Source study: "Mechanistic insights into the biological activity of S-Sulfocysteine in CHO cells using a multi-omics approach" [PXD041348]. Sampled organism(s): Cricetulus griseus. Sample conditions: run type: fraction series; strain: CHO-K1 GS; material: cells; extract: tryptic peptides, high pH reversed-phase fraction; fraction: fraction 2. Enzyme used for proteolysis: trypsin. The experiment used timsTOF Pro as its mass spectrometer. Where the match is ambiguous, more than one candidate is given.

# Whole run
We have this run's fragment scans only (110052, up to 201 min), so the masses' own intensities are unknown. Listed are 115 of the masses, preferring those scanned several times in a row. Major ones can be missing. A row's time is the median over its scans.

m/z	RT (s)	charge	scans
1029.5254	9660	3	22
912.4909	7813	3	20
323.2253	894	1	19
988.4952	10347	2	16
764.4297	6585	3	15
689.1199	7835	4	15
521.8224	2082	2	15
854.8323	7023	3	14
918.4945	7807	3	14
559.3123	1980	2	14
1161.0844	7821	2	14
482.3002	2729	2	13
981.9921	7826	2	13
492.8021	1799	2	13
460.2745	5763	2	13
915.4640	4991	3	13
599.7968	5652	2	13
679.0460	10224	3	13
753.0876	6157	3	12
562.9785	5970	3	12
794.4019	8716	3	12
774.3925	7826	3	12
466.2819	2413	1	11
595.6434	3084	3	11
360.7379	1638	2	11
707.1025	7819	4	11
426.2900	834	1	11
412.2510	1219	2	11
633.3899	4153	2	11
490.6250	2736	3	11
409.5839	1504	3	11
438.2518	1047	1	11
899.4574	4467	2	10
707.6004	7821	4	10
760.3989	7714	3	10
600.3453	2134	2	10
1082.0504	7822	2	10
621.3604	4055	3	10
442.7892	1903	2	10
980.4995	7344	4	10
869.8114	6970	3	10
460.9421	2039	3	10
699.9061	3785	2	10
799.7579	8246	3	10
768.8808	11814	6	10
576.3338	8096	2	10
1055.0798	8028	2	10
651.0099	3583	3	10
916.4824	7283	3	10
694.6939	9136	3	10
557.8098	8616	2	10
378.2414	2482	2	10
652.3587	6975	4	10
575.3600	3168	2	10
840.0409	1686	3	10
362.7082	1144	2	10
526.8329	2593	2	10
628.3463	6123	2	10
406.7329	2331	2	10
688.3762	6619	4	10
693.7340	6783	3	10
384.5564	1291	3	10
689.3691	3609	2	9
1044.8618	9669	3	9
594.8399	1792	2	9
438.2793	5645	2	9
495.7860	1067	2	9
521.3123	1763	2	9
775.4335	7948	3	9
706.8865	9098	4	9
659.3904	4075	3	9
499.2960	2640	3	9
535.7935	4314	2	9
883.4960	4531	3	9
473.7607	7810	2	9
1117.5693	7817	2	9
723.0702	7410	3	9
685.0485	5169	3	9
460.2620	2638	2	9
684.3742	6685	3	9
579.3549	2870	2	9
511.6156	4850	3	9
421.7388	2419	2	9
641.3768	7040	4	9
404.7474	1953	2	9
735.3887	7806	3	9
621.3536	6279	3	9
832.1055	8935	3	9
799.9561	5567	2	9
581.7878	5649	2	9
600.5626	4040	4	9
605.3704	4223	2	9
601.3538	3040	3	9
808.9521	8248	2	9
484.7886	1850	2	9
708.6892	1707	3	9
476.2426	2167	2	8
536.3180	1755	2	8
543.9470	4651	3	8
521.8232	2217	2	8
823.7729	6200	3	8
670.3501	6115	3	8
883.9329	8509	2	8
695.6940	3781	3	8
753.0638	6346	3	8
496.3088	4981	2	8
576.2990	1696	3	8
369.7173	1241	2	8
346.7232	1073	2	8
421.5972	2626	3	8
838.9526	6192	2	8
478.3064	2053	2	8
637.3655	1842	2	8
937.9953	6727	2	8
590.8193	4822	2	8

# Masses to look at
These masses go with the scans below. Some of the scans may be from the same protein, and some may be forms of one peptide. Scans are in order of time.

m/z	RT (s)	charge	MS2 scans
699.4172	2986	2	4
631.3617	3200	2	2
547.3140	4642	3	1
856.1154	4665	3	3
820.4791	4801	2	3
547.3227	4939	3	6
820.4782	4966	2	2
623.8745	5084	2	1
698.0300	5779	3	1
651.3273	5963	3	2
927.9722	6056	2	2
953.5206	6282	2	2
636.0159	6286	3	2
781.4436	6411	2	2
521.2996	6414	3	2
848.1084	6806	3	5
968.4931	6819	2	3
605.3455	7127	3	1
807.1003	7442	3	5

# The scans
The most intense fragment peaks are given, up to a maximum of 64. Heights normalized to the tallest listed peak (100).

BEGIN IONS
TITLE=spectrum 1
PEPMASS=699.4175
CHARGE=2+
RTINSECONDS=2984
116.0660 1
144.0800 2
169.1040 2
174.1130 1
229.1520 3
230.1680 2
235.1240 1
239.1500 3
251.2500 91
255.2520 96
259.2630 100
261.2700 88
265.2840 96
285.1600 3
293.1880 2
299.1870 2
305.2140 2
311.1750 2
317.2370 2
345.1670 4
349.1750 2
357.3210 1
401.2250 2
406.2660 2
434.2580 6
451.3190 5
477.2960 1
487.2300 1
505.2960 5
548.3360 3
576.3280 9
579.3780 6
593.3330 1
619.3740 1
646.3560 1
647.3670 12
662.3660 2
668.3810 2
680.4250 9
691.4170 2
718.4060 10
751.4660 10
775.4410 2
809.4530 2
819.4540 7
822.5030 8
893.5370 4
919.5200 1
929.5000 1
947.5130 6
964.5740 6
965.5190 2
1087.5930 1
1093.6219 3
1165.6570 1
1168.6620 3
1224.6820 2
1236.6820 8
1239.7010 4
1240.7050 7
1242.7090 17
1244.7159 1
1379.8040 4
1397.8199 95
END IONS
Labelled peaks: 451.3190 y1; 579.3780 y2; 680.4250 y3; 751.4660 y4; 822.5030 y5; 893.5370 y6; 964.5740 y7; 434.2580 b1; 505.2960 b2; 576.3280 b3; 647.3670 b4; 718.4060 b5; 819.4540 b6; 947.5130 b7; 929.5000 b7-H2O; 406.2660 a1; 477.2960 a2; 548.3360 a3; 619.3740 a4; 919.5200 a7; 1397.8199 precursor; 305.2140 tag ion
Possible sequences:
1. [TMTpro]-EAAAATQK[TMTpro]: high
Source protein: a variant or close relative of Plectin (PLEC, Q9JI55)

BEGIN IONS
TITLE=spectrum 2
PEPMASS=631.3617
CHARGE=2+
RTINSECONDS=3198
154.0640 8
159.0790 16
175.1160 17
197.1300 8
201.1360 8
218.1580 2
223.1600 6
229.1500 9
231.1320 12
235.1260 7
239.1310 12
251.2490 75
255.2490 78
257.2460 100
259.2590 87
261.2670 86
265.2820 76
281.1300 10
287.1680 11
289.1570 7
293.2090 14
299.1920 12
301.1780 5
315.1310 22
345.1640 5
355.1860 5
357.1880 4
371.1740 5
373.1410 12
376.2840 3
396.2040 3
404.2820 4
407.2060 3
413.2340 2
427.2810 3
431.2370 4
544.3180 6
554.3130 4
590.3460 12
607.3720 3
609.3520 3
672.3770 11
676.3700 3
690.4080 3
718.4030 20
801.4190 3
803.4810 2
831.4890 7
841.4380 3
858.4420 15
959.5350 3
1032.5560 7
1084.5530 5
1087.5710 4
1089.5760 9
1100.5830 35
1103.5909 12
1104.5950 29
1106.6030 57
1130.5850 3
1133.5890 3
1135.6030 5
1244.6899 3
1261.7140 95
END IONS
Labelled peaks: 175.1160 y1; 431.2370 y3; 544.3180 y4; 672.3770 y5; 801.4190 y6; 858.4420 y7; 404.2820 b1; 590.3460 b3; 718.4030 b4; 831.4890 b5; 376.2840 a1; 690.4080 a4; 1261.7140 precursor
Possible sequences:
1. [TMTpro]-VGEQLQQR: high
Source protein: a variant or close relative of Plectin (PLEC, Q9JI55)

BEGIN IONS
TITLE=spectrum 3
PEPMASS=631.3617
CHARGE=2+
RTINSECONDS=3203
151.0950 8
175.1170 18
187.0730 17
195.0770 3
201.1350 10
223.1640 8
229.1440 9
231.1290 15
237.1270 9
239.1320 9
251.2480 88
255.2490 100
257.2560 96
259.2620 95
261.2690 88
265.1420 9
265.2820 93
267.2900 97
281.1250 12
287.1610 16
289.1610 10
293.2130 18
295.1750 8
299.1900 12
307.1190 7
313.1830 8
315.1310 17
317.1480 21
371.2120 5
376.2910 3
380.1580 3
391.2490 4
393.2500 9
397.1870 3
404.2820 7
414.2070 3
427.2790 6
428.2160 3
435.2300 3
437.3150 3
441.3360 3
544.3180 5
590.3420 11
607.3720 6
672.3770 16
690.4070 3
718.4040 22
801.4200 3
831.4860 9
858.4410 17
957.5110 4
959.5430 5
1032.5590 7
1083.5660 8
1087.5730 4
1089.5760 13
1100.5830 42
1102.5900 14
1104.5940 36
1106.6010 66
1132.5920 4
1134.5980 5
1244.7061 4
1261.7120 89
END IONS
Same precursor as scan 2 and at about the same time. The peaks in common include scan 2's b3, b4, b5, y1, y4, y5, y6 and y7.
Labelled peaks: 175.1170 y1; 544.3180 y4; 672.3770 y5; 801.4200 y6; 858.4410 y7; 404.2820 b1; 590.3420 b3; 718.4040 b4; 831.4860 b5; 959.5430 b6; 414.2070 y3-NH3; 376.2910 a1; 690.4070 a4; 1261.7120 precursor
Possible sequences:
1. [TMTpro]-VGEQLQQR: high
Source protein: a variant or close relative of Plectin (PLEC, Q9JI55)

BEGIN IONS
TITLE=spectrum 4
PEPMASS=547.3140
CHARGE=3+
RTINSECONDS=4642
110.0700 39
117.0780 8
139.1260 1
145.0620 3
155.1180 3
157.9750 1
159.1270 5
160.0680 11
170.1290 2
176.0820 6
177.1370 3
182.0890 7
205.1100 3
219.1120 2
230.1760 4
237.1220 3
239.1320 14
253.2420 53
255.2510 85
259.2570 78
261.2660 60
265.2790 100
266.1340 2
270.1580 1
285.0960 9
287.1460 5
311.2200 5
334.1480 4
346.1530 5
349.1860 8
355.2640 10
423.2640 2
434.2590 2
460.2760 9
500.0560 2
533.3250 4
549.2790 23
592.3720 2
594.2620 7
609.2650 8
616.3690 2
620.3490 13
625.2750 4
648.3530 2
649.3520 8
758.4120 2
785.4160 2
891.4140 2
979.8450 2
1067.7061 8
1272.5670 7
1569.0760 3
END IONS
Labelled peaks: none
Possible sequences: no peptide assigned

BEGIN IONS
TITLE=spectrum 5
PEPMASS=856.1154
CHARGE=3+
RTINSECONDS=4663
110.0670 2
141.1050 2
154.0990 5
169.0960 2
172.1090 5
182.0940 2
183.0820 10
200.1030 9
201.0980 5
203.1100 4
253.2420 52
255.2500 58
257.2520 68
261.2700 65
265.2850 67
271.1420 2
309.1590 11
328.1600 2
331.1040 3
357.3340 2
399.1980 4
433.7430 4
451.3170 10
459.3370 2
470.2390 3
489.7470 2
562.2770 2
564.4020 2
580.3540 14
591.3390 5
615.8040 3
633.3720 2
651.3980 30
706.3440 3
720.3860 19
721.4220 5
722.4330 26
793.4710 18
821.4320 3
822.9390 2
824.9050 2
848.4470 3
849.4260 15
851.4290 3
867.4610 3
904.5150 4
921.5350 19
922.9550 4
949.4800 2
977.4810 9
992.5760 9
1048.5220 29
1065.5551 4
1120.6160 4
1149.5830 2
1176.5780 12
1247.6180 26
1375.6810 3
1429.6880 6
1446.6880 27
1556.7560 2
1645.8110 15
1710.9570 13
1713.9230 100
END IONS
Labelled peaks: 451.3170 y1; 580.3540 y2; 651.3980 y3; 722.4330 y4; 793.4710 y5; 921.5350 y6; 992.5760 y7; 1120.6160 y8; 591.3390 b3; 720.3860 b4; 849.4260 b5; 977.4810 b6; 1048.5220 b7; 1176.5780 b8; 1247.6180 b9; 1375.6810 b10; 1446.6880 b11; 1645.8110 b13; 904.5150 y6-NH3; 1429.6880 b11-NH3; 1556.7560 b12-H2O; 821.4320 a5; 328.1600 internal QAQ; 399.1980 internal QAQA
Possible sequences:
1. [TMTpro]-QSAEEQAQAQAQAQAAAEK[TMTpro]: very high
Source protein: a variant or close relative of Plectin (PLEC, Q9JI55)

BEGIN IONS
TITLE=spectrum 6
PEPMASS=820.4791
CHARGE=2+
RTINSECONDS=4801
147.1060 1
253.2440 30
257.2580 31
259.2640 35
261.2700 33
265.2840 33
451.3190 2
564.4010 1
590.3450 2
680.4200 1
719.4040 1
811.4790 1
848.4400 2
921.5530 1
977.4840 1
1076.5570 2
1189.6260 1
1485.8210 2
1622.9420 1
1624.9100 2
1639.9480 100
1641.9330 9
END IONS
Labelled peaks: 451.3190 y1; 564.4010 y2; 921.5530 y5; 719.4040 b5; 848.4400 b6; 977.4840 b7; 1076.5570 b8; 1189.6260 b9; 811.4790 precursor-H2O 2+; 1639.9480 precursor
Possible sequences:
1. [TMTpro]-GTQGAEEVLK[TMTpro]: high
Source protein: a variant or close relative of Plectin (PLEC, Q9JI55)

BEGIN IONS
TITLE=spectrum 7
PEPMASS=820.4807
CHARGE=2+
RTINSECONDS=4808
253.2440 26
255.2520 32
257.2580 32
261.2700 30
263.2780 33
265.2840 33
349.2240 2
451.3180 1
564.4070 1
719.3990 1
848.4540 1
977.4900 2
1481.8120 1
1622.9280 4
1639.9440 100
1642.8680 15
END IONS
The same precursor as scan 6 and at about the same time. Recurring here: that scan's b5, b6, b7, y1 and y2.
Labelled peaks: 451.3180 y1; 564.4070 y2; 719.3990 b5; 848.4540 b6; 977.4900 b7
Possible sequences:
1. [TMTpro]-GTQGAEEVLK[TMTpro]: high
Source protein: a variant or close relative of Plectin (PLEC, Q9JI55)

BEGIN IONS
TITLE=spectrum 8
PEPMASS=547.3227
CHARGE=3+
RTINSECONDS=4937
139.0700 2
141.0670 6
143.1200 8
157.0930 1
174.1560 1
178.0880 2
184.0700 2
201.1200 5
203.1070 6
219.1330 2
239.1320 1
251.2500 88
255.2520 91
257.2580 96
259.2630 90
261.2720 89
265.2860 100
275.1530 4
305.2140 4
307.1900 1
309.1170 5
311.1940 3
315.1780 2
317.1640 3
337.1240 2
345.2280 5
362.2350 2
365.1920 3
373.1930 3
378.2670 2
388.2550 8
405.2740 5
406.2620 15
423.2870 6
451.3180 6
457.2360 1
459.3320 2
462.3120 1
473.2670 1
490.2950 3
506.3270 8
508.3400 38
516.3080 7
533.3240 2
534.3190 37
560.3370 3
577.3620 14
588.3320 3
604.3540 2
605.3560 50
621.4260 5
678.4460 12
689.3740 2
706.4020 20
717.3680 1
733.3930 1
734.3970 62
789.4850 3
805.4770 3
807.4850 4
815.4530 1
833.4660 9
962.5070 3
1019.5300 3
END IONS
Labelled peaks: 451.3180 y1; 508.3400 y2; 621.4260 y3; 678.4460 y4; 807.4850 y5; 406.2620 b1; 534.3190 b2; 605.3560 b3; 734.3970 b4; 833.4660 b5; 962.5070 b6; 1019.5300 b7; 516.3080 b2-H2O; 588.3320 b3-NH3; 717.3680 b4-NH3; 815.4530 b5-H2O; 378.2670 a1; 506.3270 a2; 577.3620 a3; 706.4020 a4; 805.4770 a5; 305.2140 tag ion
Possible sequences:
1. [TMTpro]-TQAEVEGLGK[TMTpro]: very high
Source protein: a variant or close relative of Plectin (PLEC, Q9JI55)

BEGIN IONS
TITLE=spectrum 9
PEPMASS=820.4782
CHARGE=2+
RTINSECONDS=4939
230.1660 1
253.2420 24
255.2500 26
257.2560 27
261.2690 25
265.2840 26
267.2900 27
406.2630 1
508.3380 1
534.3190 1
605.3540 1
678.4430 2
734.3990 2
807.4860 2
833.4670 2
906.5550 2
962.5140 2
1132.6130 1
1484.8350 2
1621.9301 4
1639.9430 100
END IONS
Same neutral mass as scan 8, at another charge and at about the same time. Shared peaks include that scan's b2, b3, b4, b5, b6, y2, y4 and y5.
Labelled peaks: 508.3380 y2; 678.4430 y4; 807.4860 y5; 906.5550 y6; 406.2630 b1; 534.3190 b2; 605.3540 b3; 734.3990 b4; 833.4670 b5; 962.5140 b6; 1132.6130 b8; 1639.9430 precursor
Possible sequences:
1. [TMTpro]-TQAEVEGLGK[TMTpro]: high
Source protein: a variant or close relative of Plectin (PLEC, Q9JI55)

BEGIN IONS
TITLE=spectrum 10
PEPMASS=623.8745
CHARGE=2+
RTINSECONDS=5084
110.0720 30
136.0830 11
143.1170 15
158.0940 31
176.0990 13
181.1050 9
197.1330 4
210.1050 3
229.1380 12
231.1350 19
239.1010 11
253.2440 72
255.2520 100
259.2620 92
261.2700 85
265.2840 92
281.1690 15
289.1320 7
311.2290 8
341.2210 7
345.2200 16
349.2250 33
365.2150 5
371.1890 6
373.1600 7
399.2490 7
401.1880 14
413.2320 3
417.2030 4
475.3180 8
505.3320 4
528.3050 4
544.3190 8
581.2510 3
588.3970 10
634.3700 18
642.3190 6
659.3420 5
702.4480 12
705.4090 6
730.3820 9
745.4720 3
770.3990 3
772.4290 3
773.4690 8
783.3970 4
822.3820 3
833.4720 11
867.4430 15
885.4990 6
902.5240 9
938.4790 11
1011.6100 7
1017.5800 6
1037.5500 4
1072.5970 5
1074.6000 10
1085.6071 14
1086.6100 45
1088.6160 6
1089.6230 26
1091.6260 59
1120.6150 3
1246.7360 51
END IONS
Labelled peaks: 345.2200 y3; 659.3420 y6; 772.4290 y7; 885.4990 y8; 475.3180 b2; 588.3970 b3; 702.4480 b4; 773.4690 b5; 902.5240 b6; 158.0940 y1-NH3; 642.3190 y6-NH3; 1246.7360 precursor
Possible sequences:
1. [TMTpro]-GLLNAEVAR: high
Source protein: a variant or close relative of Plectin (PLEC, Q9JI55)
Likely interfering peptide: [TMTpro]-SLEAQVAHADQQLR/3 at m/z 624.01, with 544.3190 y4; 634.3700 b3; 705.4090 b4; 730.3820 y6; 938.4790 y8

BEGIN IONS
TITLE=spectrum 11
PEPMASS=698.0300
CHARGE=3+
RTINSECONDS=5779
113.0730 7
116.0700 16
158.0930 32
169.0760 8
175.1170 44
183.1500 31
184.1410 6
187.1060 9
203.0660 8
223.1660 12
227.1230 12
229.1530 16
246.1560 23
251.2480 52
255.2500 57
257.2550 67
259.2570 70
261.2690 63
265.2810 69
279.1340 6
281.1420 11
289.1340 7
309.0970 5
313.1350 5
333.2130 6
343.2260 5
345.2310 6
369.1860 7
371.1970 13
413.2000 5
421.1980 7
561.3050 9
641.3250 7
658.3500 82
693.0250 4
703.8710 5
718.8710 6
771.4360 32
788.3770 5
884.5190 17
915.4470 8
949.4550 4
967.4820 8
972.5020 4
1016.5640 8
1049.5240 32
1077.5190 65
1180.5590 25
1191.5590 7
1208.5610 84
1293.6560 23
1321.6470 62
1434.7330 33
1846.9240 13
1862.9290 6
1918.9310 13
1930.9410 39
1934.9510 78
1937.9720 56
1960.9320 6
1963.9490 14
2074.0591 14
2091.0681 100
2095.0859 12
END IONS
Labelled peaks: 175.1170 y1; 246.1560 y2; 561.3050 y5; 658.3500 y6; 771.4360 y7; 884.5190 y8; 949.4550 b6; 1077.5190 b7; 1208.5610 b8; 1321.6470 b9; 1434.7330 b10; 1846.9240 b14; 158.0930 y1-NH3; 641.3250 y6-NH3; 788.3770 b4-NH3; 915.4470 b14-NH3 2+; 1049.5240 a7; 1293.6560 a9; 413.2000 internal PLSD
Possible sequences:
1. [TMTpro]-RDDNSGQMLLPLSDAR: very high
Source protein: a variant or close relative of Plectin (PLEC, Q9JI55)

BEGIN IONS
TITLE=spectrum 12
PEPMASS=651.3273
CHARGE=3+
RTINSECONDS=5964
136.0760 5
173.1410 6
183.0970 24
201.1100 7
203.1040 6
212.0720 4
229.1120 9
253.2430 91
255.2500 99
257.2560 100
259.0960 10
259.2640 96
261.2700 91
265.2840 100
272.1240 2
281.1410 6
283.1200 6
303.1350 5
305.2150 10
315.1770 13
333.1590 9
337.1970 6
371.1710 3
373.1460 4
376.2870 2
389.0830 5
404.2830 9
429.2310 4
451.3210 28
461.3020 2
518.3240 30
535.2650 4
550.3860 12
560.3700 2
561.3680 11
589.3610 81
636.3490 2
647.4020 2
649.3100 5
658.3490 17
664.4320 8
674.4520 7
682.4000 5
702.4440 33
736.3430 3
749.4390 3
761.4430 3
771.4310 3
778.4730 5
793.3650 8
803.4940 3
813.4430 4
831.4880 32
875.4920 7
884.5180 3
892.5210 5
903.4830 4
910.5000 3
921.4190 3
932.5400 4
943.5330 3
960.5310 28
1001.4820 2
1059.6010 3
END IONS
Compared with scan 11, this peptide measures about 140.11 Da lighter. Shared peaks include that scan's y6, y7 and y8.
Labelled peaks: 658.3490 y6; 771.4310 y7; 884.5180 y8; 535.2650 b2; 649.3100 b3; 736.3430 b4; 793.3650 b5; 921.4190 b6; 305.2150 tag ion
Possible sequences:
1. [TMTpro]-DDNSGQM[Oxidation]LLPLSDAR: high
Source protein: a variant or close relative of Plectin (PLEC, Q9JI55)
Likely interfering peptide: [TMTpro]-VNAIEEVNNNVK[TMTpro]/3 at m/z 651.04, with 451.3210 y1; 518.3240 b2; 550.3860 y2; 589.3610 b3; 664.4320 y3; 702.4440 b4; 778.4730 y4; 831.4880 b5; 960.5310 b6; 1059.6010 b7

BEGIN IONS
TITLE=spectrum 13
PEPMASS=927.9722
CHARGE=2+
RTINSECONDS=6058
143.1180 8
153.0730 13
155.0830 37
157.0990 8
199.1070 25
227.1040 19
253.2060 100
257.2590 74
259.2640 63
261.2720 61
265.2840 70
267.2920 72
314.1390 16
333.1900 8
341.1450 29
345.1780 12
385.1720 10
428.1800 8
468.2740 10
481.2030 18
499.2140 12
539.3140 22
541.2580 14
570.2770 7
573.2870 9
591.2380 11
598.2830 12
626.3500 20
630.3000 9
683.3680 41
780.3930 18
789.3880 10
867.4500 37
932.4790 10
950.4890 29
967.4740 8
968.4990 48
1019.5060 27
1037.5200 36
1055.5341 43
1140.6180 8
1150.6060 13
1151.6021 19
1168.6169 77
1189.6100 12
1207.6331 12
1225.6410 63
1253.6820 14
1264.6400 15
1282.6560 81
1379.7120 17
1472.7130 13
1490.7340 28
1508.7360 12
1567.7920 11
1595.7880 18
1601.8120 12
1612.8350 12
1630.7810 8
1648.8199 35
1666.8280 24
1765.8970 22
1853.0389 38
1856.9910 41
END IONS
Labelled peaks: 573.2870 y6; 630.3000 y7; 468.2740 b1; 539.3140 b2; 626.3500 b3; 683.3680 b4; 867.4500 b6; 968.4990 b7; 1055.5341 b8; 1168.6169 b9; 1225.6410 b10; 1282.6560 b11; 1379.7120 b12; 1508.7360 b13; 1595.7880 b14; 1666.8280 b15; 1765.8970 b16; 950.4890 b7-H2O; 1037.5200 b8-H2O; 1150.6060 b9-H2O; 1207.6331 b10-H2O; 1264.6400 b11-H2O; 1490.7340 b13-H2O; 1648.8199 b15-H2O; 1140.6180 a9; 1567.7920 a14; 155.0830 internal GP; 199.1070 internal PE-CO; 227.1040 internal PE; 341.1450 internal GGPE; 385.1720 internal PESA; 1151.6021 b9-H2O iso1
Possible sequences:
1. [TMTpro]-YASGPSTSLGGPESAVA: very high
Source protein: a variant or close relative of Plectin (PLEC, Q9JI55)

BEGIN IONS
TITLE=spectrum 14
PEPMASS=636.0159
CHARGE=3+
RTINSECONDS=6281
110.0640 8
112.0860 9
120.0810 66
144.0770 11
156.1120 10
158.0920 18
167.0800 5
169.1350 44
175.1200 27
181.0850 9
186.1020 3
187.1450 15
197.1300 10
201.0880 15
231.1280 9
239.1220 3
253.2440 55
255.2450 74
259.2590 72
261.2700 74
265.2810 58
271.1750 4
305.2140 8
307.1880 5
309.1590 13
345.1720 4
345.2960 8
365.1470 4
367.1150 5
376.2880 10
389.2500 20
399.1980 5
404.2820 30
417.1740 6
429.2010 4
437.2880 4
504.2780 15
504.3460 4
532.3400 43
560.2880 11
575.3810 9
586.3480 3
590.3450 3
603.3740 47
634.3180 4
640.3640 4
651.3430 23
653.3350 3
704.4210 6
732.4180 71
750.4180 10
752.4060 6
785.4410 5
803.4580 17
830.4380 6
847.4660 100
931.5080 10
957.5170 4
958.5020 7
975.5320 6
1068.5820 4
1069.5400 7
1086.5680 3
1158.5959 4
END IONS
Labelled peaks: 175.1200 y1; 389.2500 y3; 504.2780 y4; 651.3430 y5; 750.4180 y6; 847.4660 y7; 975.5320 y8; 404.2820 b1; 532.3400 b2; 603.3740 b3; 732.4180 b4; 803.4580 b5; 931.5080 b6; 158.0920 y1-NH3; 271.1750 y2-NH3; 634.3180 y5-NH3; 830.4380 y7-NH3; 957.5170 y8-H2O; 958.5020 y8-NH3; 1086.5680 y9-NH3; 586.3480 b3-NH3; 785.4410 b5-H2O; 376.2880 a1; 504.3460 a2; 575.3810 a3; 704.4210 a4; 169.1350 internal PV-CO; 197.1300 internal PV; 201.0880 internal AE; 112.0860 immonium R-NH3; 120.0810 immonium F; 305.2140 tag ion
Possible sequences:
1. [TMTpro]-VQAEAQQPVFDTLR: very high
Source protein: a variant or close relative of Plectin (PLEC, Q9JI55)

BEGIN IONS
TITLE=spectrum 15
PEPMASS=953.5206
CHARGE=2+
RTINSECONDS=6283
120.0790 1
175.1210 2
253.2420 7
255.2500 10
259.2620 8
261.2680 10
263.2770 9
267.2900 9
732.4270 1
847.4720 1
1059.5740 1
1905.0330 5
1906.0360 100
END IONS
Same neutral mass as scan 14, in a different charge state and at about the same time. Recurring here: that scan's b4, y1 and y7.
Labelled peaks: 175.1210 y1; 847.4720 y7; 732.4270 b4; 1059.5740 b7; 1906.0360 precursor; 120.0790 immonium F
Possible sequences:
1. [TMTpro]-VQAEAQQPVFDTLR: low
Source protein: a variant or close relative of Plectin (PLEC, Q9JI55), if the peptide is right

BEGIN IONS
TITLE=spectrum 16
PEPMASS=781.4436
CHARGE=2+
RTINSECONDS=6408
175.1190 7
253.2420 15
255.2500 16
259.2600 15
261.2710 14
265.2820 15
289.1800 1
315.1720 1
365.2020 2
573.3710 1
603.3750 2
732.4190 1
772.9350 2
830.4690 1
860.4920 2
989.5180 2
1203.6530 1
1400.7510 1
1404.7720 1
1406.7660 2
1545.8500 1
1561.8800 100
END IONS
Labelled peaks: 175.1190 y1; 573.3710 y5; 830.4690 y7; 603.3750 b3; 732.4190 b4; 989.5180 b6; 1203.6530 b8; 772.9350 precursor-NH3 2+; 1561.8800 precursor
Possible sequences:
1. [TMTpro]-AQVEQELTALR: high
Source protein: a variant or close relative of Plectin (PLEC, Q9JI55)

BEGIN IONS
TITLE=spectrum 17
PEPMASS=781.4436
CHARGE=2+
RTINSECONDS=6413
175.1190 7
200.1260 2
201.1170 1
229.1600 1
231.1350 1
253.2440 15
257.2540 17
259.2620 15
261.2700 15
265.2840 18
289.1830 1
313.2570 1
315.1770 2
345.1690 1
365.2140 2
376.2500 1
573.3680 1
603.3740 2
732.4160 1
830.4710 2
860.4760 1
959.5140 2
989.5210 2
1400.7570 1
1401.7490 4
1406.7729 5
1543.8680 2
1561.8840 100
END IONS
The same precursor as scan 16 and at about the same time. The peaks in common include scan 16's b3, b4, b6, y1, y5 and y7.
Labelled peaks: 175.1190 y1; 573.3680 y5; 830.4710 y7; 959.5140 y8; 376.2500 b1; 603.3740 b3; 732.4160 b4; 860.4760 b5; 989.5210 b6; 1561.8840 precursor
Possible sequences:
1. [TMTpro]-AQVEQELTALR: high
Source protein: a variant or close relative of Plectin (PLEC, Q9JI55)

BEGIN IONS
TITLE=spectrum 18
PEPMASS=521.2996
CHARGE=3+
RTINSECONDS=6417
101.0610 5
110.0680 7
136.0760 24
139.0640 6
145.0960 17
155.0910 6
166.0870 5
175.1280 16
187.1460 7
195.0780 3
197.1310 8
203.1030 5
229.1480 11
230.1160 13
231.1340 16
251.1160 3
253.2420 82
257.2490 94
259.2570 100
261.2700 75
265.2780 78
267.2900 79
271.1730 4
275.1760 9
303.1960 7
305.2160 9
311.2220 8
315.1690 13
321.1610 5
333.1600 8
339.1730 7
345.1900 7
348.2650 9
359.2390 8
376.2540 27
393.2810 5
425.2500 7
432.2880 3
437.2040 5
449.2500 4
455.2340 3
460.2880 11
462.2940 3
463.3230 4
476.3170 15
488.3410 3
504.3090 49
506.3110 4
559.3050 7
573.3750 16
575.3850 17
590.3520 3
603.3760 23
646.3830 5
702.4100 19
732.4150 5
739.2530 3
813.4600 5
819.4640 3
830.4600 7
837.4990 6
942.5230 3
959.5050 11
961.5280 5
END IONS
Same neutral mass as scan 16, at another charge and at about the same time. The peaks in common include that scan's b3, b4, y5 and y7.
Labelled peaks: 359.2390 y3; 460.2880 y4; 573.3750 y5; 702.4100 y6; 830.4600 y7; 959.5050 y8; 376.2540 b1; 504.3090 b2; 603.3760 b3; 732.4150 b4; 271.1730 y2-NH3; 813.4600 y7-NH3; 476.3170 a2; 575.3850 a3; 305.2160 tag ion
Possible sequences:
1. [TMTpro]-AQVEQELTALR: very high
Source protein: a variant or close relative of Plectin (PLEC, Q9JI55)

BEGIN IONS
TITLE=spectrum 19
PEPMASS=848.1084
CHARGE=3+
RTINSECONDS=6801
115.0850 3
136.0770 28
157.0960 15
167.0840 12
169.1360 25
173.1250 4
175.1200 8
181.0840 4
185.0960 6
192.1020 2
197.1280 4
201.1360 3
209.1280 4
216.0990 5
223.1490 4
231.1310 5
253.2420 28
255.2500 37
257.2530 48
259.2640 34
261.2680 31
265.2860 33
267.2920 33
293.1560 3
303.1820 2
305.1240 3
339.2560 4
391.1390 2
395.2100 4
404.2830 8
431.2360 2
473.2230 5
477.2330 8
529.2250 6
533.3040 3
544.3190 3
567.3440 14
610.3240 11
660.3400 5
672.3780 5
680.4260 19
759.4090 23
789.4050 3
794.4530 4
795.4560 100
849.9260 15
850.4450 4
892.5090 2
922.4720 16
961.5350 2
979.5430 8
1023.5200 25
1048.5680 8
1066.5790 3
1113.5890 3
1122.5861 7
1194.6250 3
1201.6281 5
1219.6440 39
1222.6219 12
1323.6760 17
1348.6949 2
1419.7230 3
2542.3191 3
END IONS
Labelled peaks: 175.1200 y1; 431.2360 y3; 544.3190 y4; 672.3780 y5; 759.4090 y6; 922.4720 y7; 1023.5200 y8; 1122.5861 y9; 1219.6440 y10; 610.3240 y10 2+; 1348.6949 y11; 404.2830 b1; 567.3440 b2; 680.4260 b3; 795.4560 b4; 892.5090 b5; 979.5430 b6; 1066.5790 b7; 1194.6250 b8; 1323.6760 b9; 1201.6281 y10-H2O; 961.5350 b6-H2O; 1048.5680 b7-H2O; 2542.3191 precursor; 197.1280 internal PV; 216.0990 internal SQ; 529.2250 internal PSSQE; 136.0770 immonium Y
Possible sequences:
1. [TMTpro]-VYLDPSSQEPVTYSQLQQR: very high
Source protein: a variant or close relative of Plectin (PLEC, Q9JI55)

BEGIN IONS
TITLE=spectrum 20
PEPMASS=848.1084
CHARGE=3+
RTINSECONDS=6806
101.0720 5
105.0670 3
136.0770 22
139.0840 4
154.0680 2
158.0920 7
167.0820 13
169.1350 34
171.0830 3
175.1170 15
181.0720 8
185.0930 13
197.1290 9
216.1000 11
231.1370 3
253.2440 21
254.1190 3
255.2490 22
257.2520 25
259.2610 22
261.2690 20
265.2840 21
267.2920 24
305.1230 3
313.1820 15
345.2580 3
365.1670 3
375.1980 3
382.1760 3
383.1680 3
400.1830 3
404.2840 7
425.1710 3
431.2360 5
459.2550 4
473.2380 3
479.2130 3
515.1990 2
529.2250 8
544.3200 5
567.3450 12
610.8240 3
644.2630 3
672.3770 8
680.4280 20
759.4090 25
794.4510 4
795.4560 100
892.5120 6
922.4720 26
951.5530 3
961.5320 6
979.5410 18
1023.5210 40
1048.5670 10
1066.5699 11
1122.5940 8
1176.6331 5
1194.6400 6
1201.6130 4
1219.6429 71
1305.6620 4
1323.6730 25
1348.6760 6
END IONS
The same precursor as scan 19 and at about the same time. The peaks in common include that scan's y4, y5, y6, y7, y8, y9, y10 and y11.
Labelled peaks: 175.1170 y1; 431.2360 y3; 544.3200 y4; 672.3770 y5; 759.4090 y6; 922.4720 y7; 1023.5210 y8; 1122.5940 y9; 1219.6429 y10; 1348.6760 y11; 404.2840 b1; 567.3450 b2; 680.4280 b3; 795.4560 b4; 892.5120 b5; 979.5410 b6; 1066.5699 b7; 1194.6400 b8; 1323.6730 b9; 158.0920 y1-NH3; 961.5320 b6-H2O; 1048.5670 b7-H2O; 1305.6620 b9-H2O; 167.0820 internal PS-H2O; 169.1350 internal PV-CO; 185.0930 internal PS; 197.1290 internal PV; 400.1830 internal PSSQ; 529.2250 internal PSSQE; 101.0720 immonium Q; 136.0770 immonium Y
Possible sequences:
1. [TMTpro]-VYLDPSSQEPVTYSQLQQR: very high
Source protein: a variant or close relative of Plectin (PLEC, Q9JI55)

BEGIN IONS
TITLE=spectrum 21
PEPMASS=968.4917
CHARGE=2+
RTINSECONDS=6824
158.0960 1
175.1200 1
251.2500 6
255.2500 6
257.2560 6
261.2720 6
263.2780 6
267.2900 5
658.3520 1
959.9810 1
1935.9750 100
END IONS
Labelled peaks: 175.1200 y1; 658.3520 y6; 959.9810 precursor-NH3 2+; 1935.9750 precursor
Possible sequences:
1. [TMTpro]-DDNSGQMLLPLSDAR: low
Source protein: a variant or close relative of Plectin (PLEC, Q9JI55), if the peptide is right

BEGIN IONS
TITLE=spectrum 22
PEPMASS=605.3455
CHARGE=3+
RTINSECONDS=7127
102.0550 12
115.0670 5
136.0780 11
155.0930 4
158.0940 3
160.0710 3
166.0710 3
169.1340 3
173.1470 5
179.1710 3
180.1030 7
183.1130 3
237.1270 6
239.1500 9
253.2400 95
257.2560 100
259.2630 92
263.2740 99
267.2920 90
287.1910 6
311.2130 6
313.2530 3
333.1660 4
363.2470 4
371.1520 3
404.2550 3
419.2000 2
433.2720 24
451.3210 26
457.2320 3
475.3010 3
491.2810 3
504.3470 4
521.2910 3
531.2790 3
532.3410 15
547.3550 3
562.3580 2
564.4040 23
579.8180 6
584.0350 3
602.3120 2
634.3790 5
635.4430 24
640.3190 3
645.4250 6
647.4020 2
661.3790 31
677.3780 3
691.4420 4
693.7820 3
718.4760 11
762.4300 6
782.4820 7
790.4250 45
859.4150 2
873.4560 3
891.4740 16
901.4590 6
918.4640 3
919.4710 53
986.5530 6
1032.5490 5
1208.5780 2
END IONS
Labelled peaks: 451.3210 y1; 564.4040 y2; 635.4430 y3; 782.4820 y4; 433.2720 b1; 532.3410 b2; 661.3790 b3; 790.4250 b4; 919.4710 b5; 1032.5490 b6; 718.4760 y4-CH4SO; 901.4590 b5-H2O; 504.3470 a2; 762.4300 a4; 891.4740 a5; 102.0550 immonium E
Possible sequences:
1. [TMTpro]-QVEEEIM[Oxidation]ALK[TMTpro]: very high
Source protein: a variant or close relative of Plectin (PLEC, Q9JI55)

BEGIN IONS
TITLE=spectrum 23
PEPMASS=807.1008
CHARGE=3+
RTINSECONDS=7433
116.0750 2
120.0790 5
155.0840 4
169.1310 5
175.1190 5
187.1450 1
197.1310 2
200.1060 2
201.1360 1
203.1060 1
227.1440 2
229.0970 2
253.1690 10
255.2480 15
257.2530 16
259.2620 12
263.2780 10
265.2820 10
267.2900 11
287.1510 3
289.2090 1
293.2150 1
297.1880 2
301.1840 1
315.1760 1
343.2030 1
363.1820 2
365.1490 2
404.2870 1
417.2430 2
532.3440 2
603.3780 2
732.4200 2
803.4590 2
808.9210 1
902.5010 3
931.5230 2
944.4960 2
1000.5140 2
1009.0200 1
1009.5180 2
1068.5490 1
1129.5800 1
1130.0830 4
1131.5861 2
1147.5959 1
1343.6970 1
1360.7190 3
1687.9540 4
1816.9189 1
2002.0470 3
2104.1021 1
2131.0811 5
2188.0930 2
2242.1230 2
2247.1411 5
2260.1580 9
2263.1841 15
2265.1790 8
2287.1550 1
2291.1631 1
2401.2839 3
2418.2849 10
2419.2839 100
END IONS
Compared with scan 14, the neutral mass is about 513.25 Da heavier. Shared peaks include scan 14's b1, b2, b3, b4, b5, b6 and y1. Shifted by that mass: that scan's y3 to 902.5010 (y7 here), y7 to 1360.7190 (y11 here).
Labelled peaks: 175.1190 y1; 417.2430 y3; 902.5010 y7; 1360.7190 y11; 808.9210 y13 2+; 1816.9189 y15; 944.4960 y16 2+; 404.2870 b1; 532.3440 b2; 603.3780 b3; 732.4200 b4; 803.4590 b5; 931.5230 b6; 1000.5140 y8-NH3; 1343.6970 y11-NH3; 2419.2839 precursor; 120.0790 immonium F
Possible sequences:
1. [TMTpro]-VQAEAQQPVFDTLRDELR: high
Source protein: a variant or close relative of Plectin (PLEC, Q9JI55)

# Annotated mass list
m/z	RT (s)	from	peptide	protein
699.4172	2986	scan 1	[TMTpro]-EAAAATQK[TMTpro]	a variant or close relative of PLEC
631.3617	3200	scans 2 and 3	[TMTpro]-VGEQLQQR	a variant or close relative of PLEC
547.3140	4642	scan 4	unassigned	-
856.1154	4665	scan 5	[TMTpro]-QSAEEQAQAQAQAQAAAEK[TMTpro]	a variant or close relative of PLEC
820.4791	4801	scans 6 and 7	[TMTpro]-GTQGAEEVLK[TMTpro]	a variant or close relative of PLEC
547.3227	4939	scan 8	[TMTpro]-TQAEVEGLGK[TMTpro]	a variant or close relative of PLEC
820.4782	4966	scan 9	[TMTpro]-TQAEVEGLGK[TMTpro]	a variant or close relative of PLEC
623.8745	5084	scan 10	[TMTpro]-GLLNAEVAR	a variant or close relative of PLEC
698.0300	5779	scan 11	[TMTpro]-RDDNSGQMLLPLSDAR	a variant or close relative of PLEC
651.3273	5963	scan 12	[TMTpro]-DDNSGQM[Oxidation]LLPLSDAR	a variant or close relative of PLEC
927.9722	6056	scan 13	[TMTpro]-YASGPSTSLGGPESAVA	a variant or close relative of PLEC
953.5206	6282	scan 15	[TMTpro]-VQAEAQQPVFDTLR (uncertain)	a variant or close relative of PLEC, if the peptide is right
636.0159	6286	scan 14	[TMTpro]-VQAEAQQPVFDTLR	a variant or close relative of PLEC
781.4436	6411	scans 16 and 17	[TMTpro]-AQVEQELTALR	a variant or close relative of PLEC
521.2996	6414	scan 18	[TMTpro]-AQVEQELTALR	a variant or close relative of PLEC
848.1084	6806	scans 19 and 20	[TMTpro]-VYLDPSSQEPVTYSQLQQR	a variant or close relative of PLEC
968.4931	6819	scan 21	[TMTpro]-DDNSGQMLLPLSDAR (uncertain)	a variant or close relative of PLEC, if the peptide is right
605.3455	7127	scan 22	[TMTpro]-QVEEEIM[Oxidation]ALK[TMTpro]	a variant or close relative of PLEC
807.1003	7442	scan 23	[TMTpro]-VQAEAQQPVFDTLRDELR	a variant or close relative of PLEC

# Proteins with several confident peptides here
- Scans 1, 2, 3, 5, 6, 7, 8, 9, 10, 11, 12, 13, 14, 16, 17, 18, 19, 20, 22 and 23: 14 peptides of Plectin (PLEC, Q9JI55) or of its close relatives. Scans 15 and 21 may belong here too.